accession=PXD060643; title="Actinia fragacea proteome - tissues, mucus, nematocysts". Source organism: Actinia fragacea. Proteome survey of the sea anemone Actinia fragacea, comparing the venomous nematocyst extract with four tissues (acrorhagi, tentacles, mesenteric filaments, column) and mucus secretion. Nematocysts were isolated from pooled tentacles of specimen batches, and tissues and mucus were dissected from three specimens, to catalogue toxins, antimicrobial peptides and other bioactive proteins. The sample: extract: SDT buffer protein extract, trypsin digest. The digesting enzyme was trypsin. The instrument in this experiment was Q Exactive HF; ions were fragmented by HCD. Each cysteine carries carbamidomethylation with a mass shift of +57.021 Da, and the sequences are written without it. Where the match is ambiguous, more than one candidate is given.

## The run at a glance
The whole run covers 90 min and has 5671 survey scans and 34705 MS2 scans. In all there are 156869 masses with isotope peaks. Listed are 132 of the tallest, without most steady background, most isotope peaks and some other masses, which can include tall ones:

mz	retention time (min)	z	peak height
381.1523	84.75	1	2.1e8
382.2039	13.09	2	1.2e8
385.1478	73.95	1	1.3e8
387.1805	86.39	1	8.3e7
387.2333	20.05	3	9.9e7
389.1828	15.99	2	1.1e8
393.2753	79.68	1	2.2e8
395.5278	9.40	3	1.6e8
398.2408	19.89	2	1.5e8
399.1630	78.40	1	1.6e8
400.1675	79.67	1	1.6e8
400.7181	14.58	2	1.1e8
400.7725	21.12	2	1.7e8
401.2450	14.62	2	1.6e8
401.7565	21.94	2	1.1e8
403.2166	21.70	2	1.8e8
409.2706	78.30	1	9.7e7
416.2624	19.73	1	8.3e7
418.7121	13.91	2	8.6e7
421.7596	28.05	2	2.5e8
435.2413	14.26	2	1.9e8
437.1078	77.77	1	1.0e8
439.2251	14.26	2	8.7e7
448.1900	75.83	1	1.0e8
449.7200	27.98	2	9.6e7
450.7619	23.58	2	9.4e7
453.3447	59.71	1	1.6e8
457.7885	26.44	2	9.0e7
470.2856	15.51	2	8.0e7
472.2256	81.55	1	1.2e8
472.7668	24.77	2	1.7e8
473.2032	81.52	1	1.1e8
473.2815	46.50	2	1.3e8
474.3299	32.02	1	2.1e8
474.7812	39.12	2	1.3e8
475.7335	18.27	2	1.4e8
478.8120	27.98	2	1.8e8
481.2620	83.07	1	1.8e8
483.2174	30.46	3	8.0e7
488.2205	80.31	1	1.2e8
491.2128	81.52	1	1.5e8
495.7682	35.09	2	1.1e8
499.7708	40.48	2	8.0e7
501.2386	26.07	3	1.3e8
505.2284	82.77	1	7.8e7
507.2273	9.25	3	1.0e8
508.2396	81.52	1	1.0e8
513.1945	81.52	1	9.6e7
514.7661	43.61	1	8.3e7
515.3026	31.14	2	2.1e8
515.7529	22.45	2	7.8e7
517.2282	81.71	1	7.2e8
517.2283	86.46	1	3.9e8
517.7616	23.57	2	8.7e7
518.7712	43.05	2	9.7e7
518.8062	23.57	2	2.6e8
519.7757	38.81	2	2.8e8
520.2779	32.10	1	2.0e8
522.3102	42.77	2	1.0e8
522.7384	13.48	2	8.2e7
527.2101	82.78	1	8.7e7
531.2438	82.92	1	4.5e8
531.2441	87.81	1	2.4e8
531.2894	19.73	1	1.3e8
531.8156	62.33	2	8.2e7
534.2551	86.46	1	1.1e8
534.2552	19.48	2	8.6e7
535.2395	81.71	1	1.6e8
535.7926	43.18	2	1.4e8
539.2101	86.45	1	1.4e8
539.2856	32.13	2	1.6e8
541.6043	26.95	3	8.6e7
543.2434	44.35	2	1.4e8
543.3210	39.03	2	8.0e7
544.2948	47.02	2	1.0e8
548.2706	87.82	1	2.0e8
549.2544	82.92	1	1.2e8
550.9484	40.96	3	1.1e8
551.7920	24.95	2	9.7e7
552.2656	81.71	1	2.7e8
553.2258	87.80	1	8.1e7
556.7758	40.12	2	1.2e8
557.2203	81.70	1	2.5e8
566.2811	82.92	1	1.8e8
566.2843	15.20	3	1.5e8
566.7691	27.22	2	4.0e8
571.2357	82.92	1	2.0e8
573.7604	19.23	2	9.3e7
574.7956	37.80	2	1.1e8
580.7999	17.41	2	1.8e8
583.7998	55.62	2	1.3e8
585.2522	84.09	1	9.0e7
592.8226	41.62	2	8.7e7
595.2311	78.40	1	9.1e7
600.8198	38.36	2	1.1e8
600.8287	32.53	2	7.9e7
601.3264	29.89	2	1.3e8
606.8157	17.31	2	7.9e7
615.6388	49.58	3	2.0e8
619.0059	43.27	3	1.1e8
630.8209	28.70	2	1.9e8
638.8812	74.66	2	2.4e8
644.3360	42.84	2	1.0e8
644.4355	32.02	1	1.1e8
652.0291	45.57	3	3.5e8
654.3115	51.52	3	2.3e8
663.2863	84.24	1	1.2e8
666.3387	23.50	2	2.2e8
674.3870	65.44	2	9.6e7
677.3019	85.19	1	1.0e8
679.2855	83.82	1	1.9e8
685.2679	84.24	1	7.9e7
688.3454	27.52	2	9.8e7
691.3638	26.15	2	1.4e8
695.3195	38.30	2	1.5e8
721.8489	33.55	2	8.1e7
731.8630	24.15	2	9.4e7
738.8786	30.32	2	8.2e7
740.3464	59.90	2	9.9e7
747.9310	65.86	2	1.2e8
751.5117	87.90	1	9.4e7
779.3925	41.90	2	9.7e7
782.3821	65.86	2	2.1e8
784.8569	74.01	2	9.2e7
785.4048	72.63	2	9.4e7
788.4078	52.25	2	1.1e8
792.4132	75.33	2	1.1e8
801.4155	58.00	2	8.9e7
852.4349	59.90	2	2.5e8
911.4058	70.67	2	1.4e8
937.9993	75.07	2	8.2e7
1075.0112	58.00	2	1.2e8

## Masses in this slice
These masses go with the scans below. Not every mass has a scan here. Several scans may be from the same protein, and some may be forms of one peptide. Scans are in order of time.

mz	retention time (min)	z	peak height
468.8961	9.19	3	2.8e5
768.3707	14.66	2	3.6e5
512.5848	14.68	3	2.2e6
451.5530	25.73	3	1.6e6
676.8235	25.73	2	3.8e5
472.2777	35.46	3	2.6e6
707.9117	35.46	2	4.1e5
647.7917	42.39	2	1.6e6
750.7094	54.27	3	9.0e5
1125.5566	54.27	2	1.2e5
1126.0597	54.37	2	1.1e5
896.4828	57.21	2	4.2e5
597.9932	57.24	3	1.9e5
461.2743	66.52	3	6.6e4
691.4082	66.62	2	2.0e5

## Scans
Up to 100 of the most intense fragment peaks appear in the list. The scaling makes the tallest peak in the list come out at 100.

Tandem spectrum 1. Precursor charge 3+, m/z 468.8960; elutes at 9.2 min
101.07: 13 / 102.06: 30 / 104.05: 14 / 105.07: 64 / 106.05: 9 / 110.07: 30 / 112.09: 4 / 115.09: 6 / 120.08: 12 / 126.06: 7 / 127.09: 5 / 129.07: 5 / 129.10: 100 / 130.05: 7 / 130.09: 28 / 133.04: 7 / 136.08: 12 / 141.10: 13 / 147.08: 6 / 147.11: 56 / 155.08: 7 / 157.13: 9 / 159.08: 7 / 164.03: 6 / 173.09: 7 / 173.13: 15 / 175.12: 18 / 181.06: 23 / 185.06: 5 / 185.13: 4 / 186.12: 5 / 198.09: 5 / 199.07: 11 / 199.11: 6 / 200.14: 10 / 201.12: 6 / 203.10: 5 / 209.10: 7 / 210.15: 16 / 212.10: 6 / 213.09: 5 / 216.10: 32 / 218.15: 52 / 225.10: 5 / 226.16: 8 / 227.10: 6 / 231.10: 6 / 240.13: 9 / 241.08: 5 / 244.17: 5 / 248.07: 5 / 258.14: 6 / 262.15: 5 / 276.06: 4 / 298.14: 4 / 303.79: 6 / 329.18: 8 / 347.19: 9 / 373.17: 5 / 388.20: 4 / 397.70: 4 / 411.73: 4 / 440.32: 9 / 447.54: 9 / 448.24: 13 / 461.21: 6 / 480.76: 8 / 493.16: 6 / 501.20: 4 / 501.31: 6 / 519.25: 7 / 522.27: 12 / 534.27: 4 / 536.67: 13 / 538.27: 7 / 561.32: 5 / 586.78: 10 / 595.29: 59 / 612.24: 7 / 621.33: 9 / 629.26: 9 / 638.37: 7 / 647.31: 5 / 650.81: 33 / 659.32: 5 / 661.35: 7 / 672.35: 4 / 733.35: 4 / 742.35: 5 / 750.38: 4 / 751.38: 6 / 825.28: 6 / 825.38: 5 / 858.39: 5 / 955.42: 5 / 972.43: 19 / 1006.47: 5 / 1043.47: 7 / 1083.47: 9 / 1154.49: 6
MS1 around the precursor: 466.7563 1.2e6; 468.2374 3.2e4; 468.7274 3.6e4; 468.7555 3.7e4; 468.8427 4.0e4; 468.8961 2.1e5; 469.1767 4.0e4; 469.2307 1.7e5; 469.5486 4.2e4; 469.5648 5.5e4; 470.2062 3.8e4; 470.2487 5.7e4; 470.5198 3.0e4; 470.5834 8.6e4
Candidate: SQNDRDQLTEAK, probability 0.99
Fragment matches:
mz,ion
147.11,y1
218.15,y2
347.19,y3
448.24,y4
561.32,y5
480.76,y8 2+
538.27,y9 2+
595.29,y10 2+
659.32,y11 2+
216.10,b2
129.10,y1-H2O
130.09,y1-NH3
200.14,y2-H2O
201.12,y2-NH3
329.18,y3-H2O
672.35,y6-NH3
586.78,y10-NH3 2+
650.81,y11-NH3 2+
198.09,b2-H2O
199.07,b2-NH3
501.20,internal-NDRD
101.07,imm. Q
102.06,imm. E
112.09,imm. R-NH3

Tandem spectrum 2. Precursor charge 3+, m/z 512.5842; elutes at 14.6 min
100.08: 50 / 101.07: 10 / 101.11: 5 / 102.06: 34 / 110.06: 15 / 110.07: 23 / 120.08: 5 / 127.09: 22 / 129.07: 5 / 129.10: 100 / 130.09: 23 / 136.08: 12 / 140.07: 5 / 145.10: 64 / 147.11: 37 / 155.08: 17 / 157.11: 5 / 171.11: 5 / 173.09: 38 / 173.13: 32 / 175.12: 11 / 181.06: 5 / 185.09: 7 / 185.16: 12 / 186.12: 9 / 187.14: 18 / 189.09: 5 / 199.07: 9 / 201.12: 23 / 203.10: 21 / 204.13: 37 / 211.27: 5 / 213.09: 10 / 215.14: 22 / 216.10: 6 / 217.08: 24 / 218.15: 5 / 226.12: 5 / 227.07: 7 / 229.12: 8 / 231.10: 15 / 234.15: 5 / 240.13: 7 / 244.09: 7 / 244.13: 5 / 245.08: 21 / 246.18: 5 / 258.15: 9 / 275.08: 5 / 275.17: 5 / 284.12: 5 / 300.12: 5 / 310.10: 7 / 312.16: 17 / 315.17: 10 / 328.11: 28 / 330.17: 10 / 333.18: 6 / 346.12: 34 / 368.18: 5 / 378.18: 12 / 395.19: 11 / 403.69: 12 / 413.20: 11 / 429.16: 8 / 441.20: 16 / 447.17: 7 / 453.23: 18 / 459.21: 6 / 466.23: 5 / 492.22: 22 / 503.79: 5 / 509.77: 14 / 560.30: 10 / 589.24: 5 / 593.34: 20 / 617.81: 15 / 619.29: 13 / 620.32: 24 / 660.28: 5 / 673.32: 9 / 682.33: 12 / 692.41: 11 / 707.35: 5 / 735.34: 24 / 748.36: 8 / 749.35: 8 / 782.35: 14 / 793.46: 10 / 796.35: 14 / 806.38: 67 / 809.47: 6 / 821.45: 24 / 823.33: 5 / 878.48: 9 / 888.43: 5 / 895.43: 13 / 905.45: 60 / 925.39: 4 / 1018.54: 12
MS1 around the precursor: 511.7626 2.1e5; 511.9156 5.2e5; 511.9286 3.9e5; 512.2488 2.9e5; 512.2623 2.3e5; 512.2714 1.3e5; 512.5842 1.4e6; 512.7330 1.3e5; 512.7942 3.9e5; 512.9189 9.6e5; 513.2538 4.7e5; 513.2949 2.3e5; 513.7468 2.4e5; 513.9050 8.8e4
Candidate: ATEDTIVADKNCAK, probability 0.99
Fragment matches:
mz,ion
147.11,y1
218.15,y2
378.18,y3
492.22,y4
620.32,y5
735.34,y6
368.18,y6 2+
806.38,y7
403.69,y7 2+
905.45,y8
453.23,y8 2+
1018.54,y9
509.77,y9 2+
560.30,y10 2+
617.81,y11 2+
682.33,y12 2+
173.09,b2
129.10,y1-H2O
130.09,y1-NH3
201.12,y2-NH3
888.43,y8-NH3
673.32,y12-H2O 2+
155.08,b2-H2O
284.12,b3-H2O
145.10,a2
312.16,internal-DTI-H2O
315.17,internal-ADK
328.11,internal-TED-H2O
330.17,internal-DTI
346.12,internal-TED
447.17,internal-TEDT
459.21,internal-EDTI
101.11,imm. K
102.06,imm. E
Likely also present: RPLPEVEGK, charge 2, m/z 512.79; its peaks: y2 204.13, y3 333.18, b5 593.34, b6 692.41, b7 821.45, b8 878.48

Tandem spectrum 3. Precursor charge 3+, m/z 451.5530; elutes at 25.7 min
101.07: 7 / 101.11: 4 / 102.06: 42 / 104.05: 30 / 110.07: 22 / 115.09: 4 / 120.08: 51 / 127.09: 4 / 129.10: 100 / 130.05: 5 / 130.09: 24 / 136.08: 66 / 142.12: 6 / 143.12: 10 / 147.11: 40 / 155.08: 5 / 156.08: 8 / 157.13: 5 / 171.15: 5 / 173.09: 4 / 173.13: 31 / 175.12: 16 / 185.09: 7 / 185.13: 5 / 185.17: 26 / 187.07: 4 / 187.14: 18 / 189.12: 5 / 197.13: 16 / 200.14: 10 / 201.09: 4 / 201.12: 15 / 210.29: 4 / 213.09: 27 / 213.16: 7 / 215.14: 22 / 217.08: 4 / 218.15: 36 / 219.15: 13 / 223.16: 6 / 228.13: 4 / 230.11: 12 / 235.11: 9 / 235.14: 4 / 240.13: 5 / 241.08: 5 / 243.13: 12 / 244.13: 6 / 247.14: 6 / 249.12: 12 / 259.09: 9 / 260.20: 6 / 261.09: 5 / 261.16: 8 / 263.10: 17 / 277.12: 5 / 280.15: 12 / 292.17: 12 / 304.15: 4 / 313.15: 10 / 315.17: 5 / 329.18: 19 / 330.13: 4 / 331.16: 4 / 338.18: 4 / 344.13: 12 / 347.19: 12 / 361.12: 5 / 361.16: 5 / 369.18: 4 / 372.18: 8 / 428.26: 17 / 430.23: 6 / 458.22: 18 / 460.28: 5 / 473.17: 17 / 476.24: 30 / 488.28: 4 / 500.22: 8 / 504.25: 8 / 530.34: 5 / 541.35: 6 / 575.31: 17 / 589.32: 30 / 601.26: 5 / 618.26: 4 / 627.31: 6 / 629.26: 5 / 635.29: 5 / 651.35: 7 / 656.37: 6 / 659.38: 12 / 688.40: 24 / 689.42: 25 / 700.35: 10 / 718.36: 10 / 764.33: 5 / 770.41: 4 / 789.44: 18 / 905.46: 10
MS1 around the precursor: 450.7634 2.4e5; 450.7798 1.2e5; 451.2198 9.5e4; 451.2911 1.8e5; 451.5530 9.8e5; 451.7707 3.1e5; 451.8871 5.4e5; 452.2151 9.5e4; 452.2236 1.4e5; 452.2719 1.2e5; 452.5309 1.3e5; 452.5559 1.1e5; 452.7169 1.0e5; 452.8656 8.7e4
Candidate: YKPDMELEEAK, probability 0.99
Fragment matches:
mz,ion
147.11,y1
218.15,y2
347.19,y3
476.24,y4
589.32,y5
718.36,y6
292.17,b2
504.25,b4
635.29,b5
764.33,b6
129.10,y1-H2O
130.09,y1-NH3
200.14,y2-H2O
201.12,y2-NH3
329.18,y3-H2O
458.22,y4-H2O
700.35,y6-H2O
618.26,b5-NH3
330.13,internal-EEA
344.13,internal-PDM
372.18,internal-ELE
473.17,internal-PDME
101.11,imm. K
102.06,imm. E
104.05,imm. M
136.08,imm. Y

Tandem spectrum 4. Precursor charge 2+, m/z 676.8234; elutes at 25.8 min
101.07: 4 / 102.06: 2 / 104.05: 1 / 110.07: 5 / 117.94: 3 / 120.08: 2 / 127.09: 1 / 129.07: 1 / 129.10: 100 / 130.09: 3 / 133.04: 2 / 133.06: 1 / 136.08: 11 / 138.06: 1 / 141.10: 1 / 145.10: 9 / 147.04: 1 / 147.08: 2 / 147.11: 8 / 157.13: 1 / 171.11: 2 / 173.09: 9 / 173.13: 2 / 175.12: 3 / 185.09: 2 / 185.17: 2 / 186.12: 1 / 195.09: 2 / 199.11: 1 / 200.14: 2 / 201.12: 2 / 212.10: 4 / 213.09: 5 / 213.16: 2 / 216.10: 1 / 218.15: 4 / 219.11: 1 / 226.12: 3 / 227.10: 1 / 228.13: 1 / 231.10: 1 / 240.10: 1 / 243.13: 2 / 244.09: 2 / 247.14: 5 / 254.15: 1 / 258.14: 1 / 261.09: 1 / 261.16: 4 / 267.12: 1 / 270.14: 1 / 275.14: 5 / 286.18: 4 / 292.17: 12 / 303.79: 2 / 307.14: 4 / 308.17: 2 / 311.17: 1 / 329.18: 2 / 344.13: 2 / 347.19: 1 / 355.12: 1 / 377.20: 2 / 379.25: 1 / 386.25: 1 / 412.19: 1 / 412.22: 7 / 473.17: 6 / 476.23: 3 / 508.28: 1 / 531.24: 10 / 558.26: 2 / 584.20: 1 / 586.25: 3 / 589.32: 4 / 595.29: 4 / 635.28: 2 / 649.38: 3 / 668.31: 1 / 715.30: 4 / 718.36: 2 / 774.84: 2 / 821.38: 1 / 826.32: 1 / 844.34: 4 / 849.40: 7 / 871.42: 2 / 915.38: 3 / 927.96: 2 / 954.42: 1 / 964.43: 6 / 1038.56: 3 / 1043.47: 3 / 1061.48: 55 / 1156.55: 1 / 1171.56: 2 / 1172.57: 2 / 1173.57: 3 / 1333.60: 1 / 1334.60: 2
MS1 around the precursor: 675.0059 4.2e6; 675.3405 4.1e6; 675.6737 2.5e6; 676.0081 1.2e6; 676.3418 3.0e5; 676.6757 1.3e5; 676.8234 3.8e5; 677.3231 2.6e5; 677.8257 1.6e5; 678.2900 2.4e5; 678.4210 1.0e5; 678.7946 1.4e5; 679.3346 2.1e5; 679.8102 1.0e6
Same neutral mass as scan 3, at another charge and at about the same time. Shared peaks include that scan's b2, b5, y1, y2, y3, y4, y5 and y6.
Candidate: YKPDMELEEAK, probability 0.99
Fragment matches:
mz,ion
147.11,y1
218.15,y2
347.19,y3
476.23,y4
589.32,y5
718.36,y6
849.40,y7
964.43,y8
1061.48,y9
531.24,y9 2+
595.29,y10 2+
292.17,b2
635.28,b5
129.10,y1-H2O
130.09,y1-NH3
200.14,y2-H2O
201.12,y2-NH3
329.18,y3-H2O
1043.47,y9-H2O
1171.56,y10-H2O
275.14,b2-NH3
668.31,parent-NH3 2+
344.13,internal-PDM
473.17,internal-PDME
586.25,internal-PDMEL
715.30,internal-PDMELE
102.06,imm. E
104.05,imm. M
136.08,imm. Y
1172.57,y10-H2O M+1
1173.57,y10-H2O M+2

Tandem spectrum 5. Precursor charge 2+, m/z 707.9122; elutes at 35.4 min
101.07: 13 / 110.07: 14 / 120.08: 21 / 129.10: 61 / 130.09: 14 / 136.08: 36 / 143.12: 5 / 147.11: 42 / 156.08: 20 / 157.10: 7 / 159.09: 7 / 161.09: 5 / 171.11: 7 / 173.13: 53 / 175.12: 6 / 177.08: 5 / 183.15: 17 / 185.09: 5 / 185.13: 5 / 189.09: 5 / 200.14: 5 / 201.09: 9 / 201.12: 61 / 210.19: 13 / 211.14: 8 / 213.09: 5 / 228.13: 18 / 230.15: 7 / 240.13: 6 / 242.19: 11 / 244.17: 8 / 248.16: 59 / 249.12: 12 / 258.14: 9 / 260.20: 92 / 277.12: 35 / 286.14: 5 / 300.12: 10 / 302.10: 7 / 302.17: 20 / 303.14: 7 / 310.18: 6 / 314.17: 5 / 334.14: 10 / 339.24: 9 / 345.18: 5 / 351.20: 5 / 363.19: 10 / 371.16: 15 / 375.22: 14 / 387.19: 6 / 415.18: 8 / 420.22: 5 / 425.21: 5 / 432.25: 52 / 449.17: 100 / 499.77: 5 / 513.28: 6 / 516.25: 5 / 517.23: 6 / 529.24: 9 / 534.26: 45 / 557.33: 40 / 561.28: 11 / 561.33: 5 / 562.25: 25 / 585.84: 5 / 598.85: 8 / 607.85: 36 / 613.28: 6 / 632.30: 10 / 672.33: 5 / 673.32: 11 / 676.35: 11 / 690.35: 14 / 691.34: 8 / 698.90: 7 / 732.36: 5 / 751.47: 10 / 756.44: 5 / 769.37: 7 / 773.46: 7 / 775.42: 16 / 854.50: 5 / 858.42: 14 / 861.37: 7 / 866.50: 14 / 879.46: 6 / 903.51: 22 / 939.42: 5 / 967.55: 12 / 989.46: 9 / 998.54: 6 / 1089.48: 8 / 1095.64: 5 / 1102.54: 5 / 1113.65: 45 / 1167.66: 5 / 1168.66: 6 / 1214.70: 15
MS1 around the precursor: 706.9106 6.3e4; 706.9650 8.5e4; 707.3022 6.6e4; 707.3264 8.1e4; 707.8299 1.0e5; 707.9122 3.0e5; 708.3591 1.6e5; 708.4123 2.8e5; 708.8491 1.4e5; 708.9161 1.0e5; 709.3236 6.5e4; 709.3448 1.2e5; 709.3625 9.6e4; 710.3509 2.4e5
Candidate: TVTPIKVDVVDTK, probability 0.99
Fragment matches:
mz,ion
147.11,y1
248.16,y2
363.19,y3
561.33,y5
676.35,y6
775.42,y7
903.51,y8
1113.65,y10
557.33,y10 2+
1214.70,y11
607.85,y11 2+
201.12,b2
302.17,b3
854.50,b8
1167.66,b11
129.10,y1-H2O
130.09,y1-NH3
230.15,y2-H2O
345.18,y3-H2O
1095.64,y10-H2O
598.85,y11-H2O 2+
173.13,a2
698.90,parent-H2O 2+
314.17,internal-VDV
339.24,internal-PIK
1168.66,b11 M+1

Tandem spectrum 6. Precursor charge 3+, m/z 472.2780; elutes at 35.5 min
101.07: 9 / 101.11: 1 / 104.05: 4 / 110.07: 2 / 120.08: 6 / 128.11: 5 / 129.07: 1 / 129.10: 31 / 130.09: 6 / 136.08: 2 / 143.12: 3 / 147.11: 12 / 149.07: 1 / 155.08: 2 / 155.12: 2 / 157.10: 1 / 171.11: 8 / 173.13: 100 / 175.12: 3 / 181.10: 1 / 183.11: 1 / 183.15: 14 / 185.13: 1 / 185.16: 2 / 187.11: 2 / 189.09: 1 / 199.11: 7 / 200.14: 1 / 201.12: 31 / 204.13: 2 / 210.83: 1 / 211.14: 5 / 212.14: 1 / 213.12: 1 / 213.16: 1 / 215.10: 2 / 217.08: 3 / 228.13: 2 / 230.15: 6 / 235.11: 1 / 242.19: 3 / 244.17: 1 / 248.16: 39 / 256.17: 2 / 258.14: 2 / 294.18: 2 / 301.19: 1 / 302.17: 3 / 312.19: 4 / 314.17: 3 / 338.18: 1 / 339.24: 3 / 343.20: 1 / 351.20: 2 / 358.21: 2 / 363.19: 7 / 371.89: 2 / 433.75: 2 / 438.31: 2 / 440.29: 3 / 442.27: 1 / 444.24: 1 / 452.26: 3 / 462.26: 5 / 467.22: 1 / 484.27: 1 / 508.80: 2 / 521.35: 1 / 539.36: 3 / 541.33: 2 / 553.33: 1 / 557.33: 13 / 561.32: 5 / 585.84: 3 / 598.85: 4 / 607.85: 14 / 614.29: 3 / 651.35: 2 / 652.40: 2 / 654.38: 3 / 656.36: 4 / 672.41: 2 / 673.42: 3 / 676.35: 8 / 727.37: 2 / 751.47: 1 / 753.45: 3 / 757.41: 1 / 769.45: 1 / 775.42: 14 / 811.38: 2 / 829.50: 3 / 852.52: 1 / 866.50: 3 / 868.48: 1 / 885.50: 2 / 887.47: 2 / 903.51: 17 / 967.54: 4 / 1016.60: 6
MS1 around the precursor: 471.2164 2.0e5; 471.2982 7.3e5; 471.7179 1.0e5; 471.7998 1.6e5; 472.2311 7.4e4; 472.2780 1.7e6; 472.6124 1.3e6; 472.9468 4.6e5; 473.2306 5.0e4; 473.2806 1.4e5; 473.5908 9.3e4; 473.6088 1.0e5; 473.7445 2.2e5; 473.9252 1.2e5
Same neutral mass as scan 5, at another charge and at about the same time. Recurring here: scan 5's y2, y3, y5, y6, y7, y8, y10 2+ and y11 2+.
Candidate: TVTPIKVDVVDTK, probability 0.99
Fragment matches:
mz,ion
147.11,y1
248.16,y2
363.19,y3
462.26,y4
561.32,y5
676.35,y6
775.42,y7
903.51,y8
452.26,y8 2+
1016.60,y9
508.80,y9 2+
557.33,y10 2+
371.89,y10 3+
607.85,y11 2+
201.12,b2
302.17,b3
129.10,y1-H2O
130.09,y1-NH3
230.15,y2-H2O
444.24,y4-H2O
757.41,y7-H2O
885.50,y8-H2O
598.85,y11-H2O 2+
183.11,b2-H2O
312.19,b6-NH3 2+
173.13,a2
171.11,internal-TP-CO
181.10,internal-TP-H2O
183.15,internal-PI-CO
187.11,internal-VD-CO
189.09,internal-DT-CO
199.11,internal-TP
211.14,internal-PI
215.10,internal-VD
217.08,internal-DT
242.19,internal-IK
314.17,internal-VDV
339.24,internal-PIK
343.20,internal-KVD
438.31,internal-PIKV
440.29,internal-TPIK
442.27,internal-KVDV
553.33,internal-PIKVD
652.40,internal-PIKVDV
101.11,imm. K

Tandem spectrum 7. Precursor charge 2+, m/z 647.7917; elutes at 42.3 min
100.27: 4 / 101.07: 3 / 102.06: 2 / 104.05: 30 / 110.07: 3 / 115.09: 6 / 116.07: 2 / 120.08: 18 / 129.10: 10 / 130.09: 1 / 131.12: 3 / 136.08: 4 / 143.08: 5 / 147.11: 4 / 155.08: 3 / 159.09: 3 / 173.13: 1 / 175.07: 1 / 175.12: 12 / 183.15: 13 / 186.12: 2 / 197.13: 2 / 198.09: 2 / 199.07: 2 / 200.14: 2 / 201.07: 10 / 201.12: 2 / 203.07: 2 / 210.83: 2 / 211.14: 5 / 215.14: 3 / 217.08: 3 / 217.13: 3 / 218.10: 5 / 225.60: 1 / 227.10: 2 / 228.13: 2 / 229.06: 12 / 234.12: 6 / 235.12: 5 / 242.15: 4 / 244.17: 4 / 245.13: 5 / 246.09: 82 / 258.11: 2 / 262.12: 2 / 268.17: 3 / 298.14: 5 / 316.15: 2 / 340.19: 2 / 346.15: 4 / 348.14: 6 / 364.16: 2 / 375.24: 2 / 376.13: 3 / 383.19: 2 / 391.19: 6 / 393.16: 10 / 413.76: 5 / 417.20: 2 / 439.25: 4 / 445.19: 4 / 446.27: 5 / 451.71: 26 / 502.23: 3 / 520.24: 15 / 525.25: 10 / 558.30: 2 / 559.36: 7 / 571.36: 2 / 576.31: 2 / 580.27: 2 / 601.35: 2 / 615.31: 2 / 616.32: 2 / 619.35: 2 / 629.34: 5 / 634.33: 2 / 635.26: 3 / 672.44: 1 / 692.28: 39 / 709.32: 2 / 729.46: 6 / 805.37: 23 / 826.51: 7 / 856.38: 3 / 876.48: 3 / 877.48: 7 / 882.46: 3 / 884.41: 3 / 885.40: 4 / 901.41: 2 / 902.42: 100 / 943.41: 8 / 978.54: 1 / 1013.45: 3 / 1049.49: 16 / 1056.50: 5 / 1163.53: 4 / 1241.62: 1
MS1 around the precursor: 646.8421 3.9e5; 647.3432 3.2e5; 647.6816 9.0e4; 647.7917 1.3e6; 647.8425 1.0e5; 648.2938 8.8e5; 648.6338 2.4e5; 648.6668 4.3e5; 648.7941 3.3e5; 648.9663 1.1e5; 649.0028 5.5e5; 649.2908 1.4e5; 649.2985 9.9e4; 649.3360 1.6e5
Candidate: MNFPIGDESER, probability 0.99
Fragment matches:
mz,ion
175.12,y1
391.19,y3
520.24,y4
635.26,y5
692.28,y6
805.37,y7
902.42,y8
451.71,y8 2+
1049.49,y9
525.25,y9 2+
1163.53,y10
246.09,b2
393.16,b3
502.23,y4-H2O
884.41,y8-H2O
885.40,y8-NH3
229.06,b2-NH3
376.13,b3-NH3
218.10,a2
183.15,internal-PI-CO
199.07,internal-ES-H2O
211.14,internal-PI
217.08,internal-ES
217.13,internal-FP-CO
234.12,internal-NF-CO
245.13,internal-FP
262.12,internal-NF
268.17,internal-PIG
383.19,internal-PIGD
102.06,imm. E
104.05,imm. M
120.08,imm. F
Likely also present: AADTNNDGKISFEEFER, charge 3, m/z 648.30; its peaks: b2 143.08, b3 258.11, y4 580.27, y5 709.32, y6 856.38, y7 943.41, y8 1056.50, y10 1241.62

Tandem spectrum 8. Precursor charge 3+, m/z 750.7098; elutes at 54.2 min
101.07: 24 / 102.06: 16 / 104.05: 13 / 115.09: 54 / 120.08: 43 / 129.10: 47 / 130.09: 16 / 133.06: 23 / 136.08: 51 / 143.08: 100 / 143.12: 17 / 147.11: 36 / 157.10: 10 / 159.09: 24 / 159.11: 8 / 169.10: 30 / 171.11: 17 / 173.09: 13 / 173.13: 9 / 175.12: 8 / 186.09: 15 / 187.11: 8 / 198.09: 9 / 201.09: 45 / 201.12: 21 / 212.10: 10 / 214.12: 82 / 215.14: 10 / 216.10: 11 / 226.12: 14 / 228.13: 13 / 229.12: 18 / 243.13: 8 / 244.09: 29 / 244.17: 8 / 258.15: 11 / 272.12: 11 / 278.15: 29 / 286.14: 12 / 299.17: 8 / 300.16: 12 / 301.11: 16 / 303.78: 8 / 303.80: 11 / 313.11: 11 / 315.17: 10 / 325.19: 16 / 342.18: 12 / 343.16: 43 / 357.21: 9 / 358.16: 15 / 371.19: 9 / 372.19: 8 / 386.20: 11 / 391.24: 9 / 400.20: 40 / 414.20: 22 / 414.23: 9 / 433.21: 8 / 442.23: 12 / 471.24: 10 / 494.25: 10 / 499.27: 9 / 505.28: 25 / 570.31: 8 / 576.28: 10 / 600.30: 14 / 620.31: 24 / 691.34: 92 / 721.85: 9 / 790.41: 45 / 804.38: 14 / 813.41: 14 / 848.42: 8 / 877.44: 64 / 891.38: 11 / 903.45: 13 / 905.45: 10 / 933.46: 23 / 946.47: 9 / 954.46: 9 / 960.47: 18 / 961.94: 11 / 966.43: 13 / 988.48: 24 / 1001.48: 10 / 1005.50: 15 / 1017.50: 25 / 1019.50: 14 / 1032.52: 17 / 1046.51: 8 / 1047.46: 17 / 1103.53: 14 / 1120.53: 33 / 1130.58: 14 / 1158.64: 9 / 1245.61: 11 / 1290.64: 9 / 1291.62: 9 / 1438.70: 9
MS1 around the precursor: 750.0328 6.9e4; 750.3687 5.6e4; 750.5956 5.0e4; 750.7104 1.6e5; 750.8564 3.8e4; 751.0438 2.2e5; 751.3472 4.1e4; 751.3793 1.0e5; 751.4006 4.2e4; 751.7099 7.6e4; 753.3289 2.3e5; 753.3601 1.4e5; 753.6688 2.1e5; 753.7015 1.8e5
Candidate: AAAEVNKEFGLDQSVADNIMK, probability 0.99
Fragment matches:
mz,ion
147.11,y1
278.15,y2
391.24,y3
505.28,y4
620.31,y5
691.34,y6
790.41,y7
877.44,y8
1005.50,y9
1120.53,y10
1290.64,y12
954.46,y17 2+
143.08,b2
214.12,b3
343.16,b4
442.23,b5
813.41,b8
960.47,b9
1017.50,b10
1130.58,b11
1245.61,b12
129.10,y1-H2O
130.09,y1-NH3
988.48,y9-NH3
494.25,y9-H2O 2+
721.85,b14-H2O 2+
115.09,a2
315.17,a4
414.23,a5
143.12,internal-GL-CO
159.11,internal-SV-CO
169.10,internal-SV-H2O
171.11,internal-GL
173.09,internal-AE-CO
187.11,internal-SV
198.09,internal-QS-H2O
201.09,internal-AE
201.12,internal-EV-CO
216.10,internal-QS
228.13,internal-NI
229.12,internal-EV
244.09,internal-DQ
258.15,internal-KE
272.12,internal-AAE
286.14,internal-GLD
300.16,internal-AEV
301.11,internal-ADN
371.19,internal-AAEV
372.19,internal-NKE
386.20,internal-QSVA
414.20,internal-AEVN
433.21,internal-FGLD
101.07,imm. Q
102.06,imm. E
104.05,imm. M
120.08,imm. F

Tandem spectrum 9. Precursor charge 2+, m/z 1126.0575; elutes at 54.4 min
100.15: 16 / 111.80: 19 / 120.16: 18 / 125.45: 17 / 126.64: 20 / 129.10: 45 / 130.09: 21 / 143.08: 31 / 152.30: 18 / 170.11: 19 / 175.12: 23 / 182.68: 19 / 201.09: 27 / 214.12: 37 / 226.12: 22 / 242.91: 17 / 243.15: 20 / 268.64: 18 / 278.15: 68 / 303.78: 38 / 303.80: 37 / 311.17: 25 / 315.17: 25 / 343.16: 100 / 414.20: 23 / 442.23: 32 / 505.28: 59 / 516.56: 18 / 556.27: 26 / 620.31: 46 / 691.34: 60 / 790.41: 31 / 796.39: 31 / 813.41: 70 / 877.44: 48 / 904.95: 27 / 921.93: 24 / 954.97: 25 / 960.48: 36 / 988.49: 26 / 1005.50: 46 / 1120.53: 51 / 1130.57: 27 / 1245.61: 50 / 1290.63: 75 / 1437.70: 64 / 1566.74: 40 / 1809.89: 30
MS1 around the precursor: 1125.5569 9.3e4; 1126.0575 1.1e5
Candidate: AAAEVNKEFGLDQSVADNIMK isolated at M+1, probability 0.99
Fragment matches:
mz,ion
278.15,y2
505.28,y4
620.31,y5
691.34,y6
790.41,y7
877.44,y8
1005.50,y9
1120.53,y10
1290.63,y12
1437.70,y13
1566.74,y14
904.95,y16 2+
143.08,b2
214.12,b3
343.16,b4
442.23,b5
556.27,b6
813.41,b8
960.48,b9
1245.61,b12
129.10,y1-H2O
130.09,y1-NH3
796.39,b8-NH3
921.93,b18-NH3 2+
315.17,a4
201.09,internal-AE
243.15,internal-NK
414.20,internal-AEVN

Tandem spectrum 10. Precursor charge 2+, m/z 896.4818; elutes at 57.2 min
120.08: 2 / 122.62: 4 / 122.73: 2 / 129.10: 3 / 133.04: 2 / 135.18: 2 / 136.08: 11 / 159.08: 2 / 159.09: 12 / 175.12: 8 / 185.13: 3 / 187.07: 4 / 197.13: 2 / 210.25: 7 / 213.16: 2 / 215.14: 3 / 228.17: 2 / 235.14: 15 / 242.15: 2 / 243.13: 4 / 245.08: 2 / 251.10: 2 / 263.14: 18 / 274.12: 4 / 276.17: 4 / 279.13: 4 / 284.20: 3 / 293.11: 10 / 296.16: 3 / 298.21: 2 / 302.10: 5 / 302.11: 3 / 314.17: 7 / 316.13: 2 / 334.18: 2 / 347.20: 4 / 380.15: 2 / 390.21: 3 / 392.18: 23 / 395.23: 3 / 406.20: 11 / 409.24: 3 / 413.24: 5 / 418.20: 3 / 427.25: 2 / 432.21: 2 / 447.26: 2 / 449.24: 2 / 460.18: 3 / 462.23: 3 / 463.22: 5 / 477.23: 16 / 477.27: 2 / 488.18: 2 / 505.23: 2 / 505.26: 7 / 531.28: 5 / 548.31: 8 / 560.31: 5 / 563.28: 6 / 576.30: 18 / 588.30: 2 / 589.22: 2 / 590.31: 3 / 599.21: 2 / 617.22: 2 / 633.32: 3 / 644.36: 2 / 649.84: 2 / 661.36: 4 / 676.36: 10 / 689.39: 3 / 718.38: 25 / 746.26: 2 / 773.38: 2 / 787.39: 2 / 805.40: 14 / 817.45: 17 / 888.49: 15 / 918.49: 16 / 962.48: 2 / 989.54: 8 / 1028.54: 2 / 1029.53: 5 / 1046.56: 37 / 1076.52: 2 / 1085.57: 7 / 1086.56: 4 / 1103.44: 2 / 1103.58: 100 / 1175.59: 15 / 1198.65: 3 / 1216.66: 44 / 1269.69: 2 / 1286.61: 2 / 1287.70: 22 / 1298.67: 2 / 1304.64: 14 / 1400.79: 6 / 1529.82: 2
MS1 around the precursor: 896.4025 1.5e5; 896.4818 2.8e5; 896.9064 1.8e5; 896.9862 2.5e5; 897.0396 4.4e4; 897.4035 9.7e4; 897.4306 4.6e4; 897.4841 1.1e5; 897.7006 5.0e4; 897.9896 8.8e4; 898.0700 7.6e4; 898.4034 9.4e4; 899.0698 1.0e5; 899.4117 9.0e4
Candidate: VYELAIGGTAVGTGLNTR, probability 0.99
Fragment matches:
mz,ion
175.12,y1
276.17,y2
390.21,y3
560.31,y5
661.36,y6
718.38,y7
817.45,y8
888.49,y9
989.54,y10
1046.56,y11
1103.58,y12
1216.66,y13
1287.70,y14
1400.79,y15
1529.82,y16
263.14,b2
392.18,b3
505.26,b4
576.30,b5
689.39,b6
1028.54,y11-H2O
1029.53,y11-NH3
1085.57,y12-H2O
1086.56,y12-NH3
1198.65,y13-H2O
1269.69,y14-H2O
235.14,a2
477.27,a4
548.31,a5
159.08,internal-GT
185.13,internal-LA
215.14,internal-EL-CO
242.15,internal-AIG
243.13,internal-EL
293.11,internal-YE
296.16,internal-ELA-H2O
298.21,internal-LAI
314.17,internal-ELA
406.20,internal-YEL
427.25,internal-ELAI
477.23,internal-YELA
136.08,imm. Y

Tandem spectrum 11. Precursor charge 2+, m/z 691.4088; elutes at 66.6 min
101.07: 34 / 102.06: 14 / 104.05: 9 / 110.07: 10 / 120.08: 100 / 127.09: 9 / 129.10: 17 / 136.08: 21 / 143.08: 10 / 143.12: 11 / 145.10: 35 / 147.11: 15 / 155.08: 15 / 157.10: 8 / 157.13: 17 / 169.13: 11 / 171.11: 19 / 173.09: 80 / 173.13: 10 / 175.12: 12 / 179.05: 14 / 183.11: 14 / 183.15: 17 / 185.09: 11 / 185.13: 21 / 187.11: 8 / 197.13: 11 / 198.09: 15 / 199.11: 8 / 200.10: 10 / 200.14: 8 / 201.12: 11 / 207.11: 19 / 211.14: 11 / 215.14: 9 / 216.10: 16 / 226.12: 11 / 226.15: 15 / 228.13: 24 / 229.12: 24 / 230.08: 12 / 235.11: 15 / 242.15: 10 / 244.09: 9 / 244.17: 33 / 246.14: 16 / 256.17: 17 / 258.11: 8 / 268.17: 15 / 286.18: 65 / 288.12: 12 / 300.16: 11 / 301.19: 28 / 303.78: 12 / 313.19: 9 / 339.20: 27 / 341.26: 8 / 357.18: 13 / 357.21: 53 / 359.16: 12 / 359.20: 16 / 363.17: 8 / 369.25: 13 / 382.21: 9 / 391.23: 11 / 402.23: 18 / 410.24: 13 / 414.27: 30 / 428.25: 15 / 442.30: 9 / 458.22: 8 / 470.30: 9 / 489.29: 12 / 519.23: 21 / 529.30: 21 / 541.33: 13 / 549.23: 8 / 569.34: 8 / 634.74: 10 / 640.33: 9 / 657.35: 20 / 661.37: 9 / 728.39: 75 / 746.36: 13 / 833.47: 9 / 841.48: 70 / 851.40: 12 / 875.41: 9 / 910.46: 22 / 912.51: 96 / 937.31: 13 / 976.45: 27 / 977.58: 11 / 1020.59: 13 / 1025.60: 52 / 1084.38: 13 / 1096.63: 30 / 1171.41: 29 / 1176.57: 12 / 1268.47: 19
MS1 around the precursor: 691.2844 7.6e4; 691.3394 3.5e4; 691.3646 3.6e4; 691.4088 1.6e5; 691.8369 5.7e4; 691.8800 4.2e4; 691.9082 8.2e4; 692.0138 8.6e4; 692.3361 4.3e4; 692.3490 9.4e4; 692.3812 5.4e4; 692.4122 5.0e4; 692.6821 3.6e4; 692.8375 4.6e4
Candidate: TALALAIAQDLGPK, probability 0.99
Fragment matches:
mz,ion
147.11,y1
244.17,y2
301.19,y3
414.27,y4
529.30,y5
657.35,y6
728.39,y7
841.48,y8
912.51,y9
1025.60,y10
1096.63,y11
173.09,b2
286.18,b3
357.21,b4
470.30,b5
541.33,b6
129.10,y1-H2O
226.15,y2-H2O
640.33,y6-NH3
155.08,b2-H2O
268.17,b3-H2O
339.20,b4-H2O
145.10,a2
442.30,a5
143.12,internal-LG-CO
157.13,internal-AL-CO
171.11,internal-LG
185.13,internal-AL
200.10,internal-AQ
201.12,internal-DL-CO
216.10,internal-QD-CO
229.12,internal-DL
244.09,internal-QD
256.17,internal-ALA
313.19,internal-IAQ
357.18,internal-QDL
369.25,internal-ALAL
101.07,imm. Q

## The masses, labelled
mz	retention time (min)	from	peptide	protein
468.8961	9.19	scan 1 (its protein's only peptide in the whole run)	SQNDRDQLTEAK	leucine--tRNA ligase (A0A6P8J5Z7) (rests on one peptide)
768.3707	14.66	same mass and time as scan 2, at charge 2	ATEDTIVADKNCAK	Proteasome subunit beta (A0A6P8I530)
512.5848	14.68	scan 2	ATEDTIVADKNCAK	Proteasome subunit beta (A0A6P8I530)
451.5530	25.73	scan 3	YKPDMELEEAK	Proteasome subunit beta (A0A6P8I530)
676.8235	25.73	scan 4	YKPDMELEEAK	Proteasome subunit beta (A0A6P8I530)
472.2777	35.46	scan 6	TVTPIKVDVVDTK	Proteasome subunit beta (A0A6P8I530)
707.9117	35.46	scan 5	TVTPIKVDVVDTK	Proteasome subunit beta (A0A6P8I530)
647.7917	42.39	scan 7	MNFPIGDESER	fumarate hydratase (A0A6P8HN98)
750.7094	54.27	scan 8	AAAEVNKEFGLDQSVADNIMK	fumarate hydratase (A0A6P8HN98)
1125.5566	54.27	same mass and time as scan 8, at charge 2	AAAEVNKEFGLDQSVADNIMK	fumarate hydratase (A0A6P8HN98)
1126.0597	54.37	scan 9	AAAEVNKEFGLDQSVADNIMK isolated at M+1	fumarate hydratase (A0A6P8HN98)
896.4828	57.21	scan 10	VYELAIGGTAVGTGLNTR	fumarate hydratase (A0A6P8HN98)
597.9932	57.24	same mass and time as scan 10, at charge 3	VYELAIGGTAVGTGLNTR	fumarate hydratase (A0A6P8HN98)
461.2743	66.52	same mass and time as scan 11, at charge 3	TALALAIAQDLGPK	RuvB-like helicase (A0A6P8HIC3)
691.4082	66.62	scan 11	TALALAIAQDLGPK	RuvB-like helicase (A0A6P8HIC3)

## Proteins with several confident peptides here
- Scans 2, 3, 4, 5 and 6: 3 peptides of Proteasome subunit beta (LOC116296187, A0A6P8I530, Actinia tenebrosa). These scans cover residues 62-75, 184-194 and 257-269 of its 279 residues.
- Scans 7, 8, 9 and 10: 3 peptides of fumarate hydratase (LOC116294387, A0A6P8HN98, Actinia tenebrosa). These scans cover residues 65-75, 90-110 and 257-274 of its 498 residues.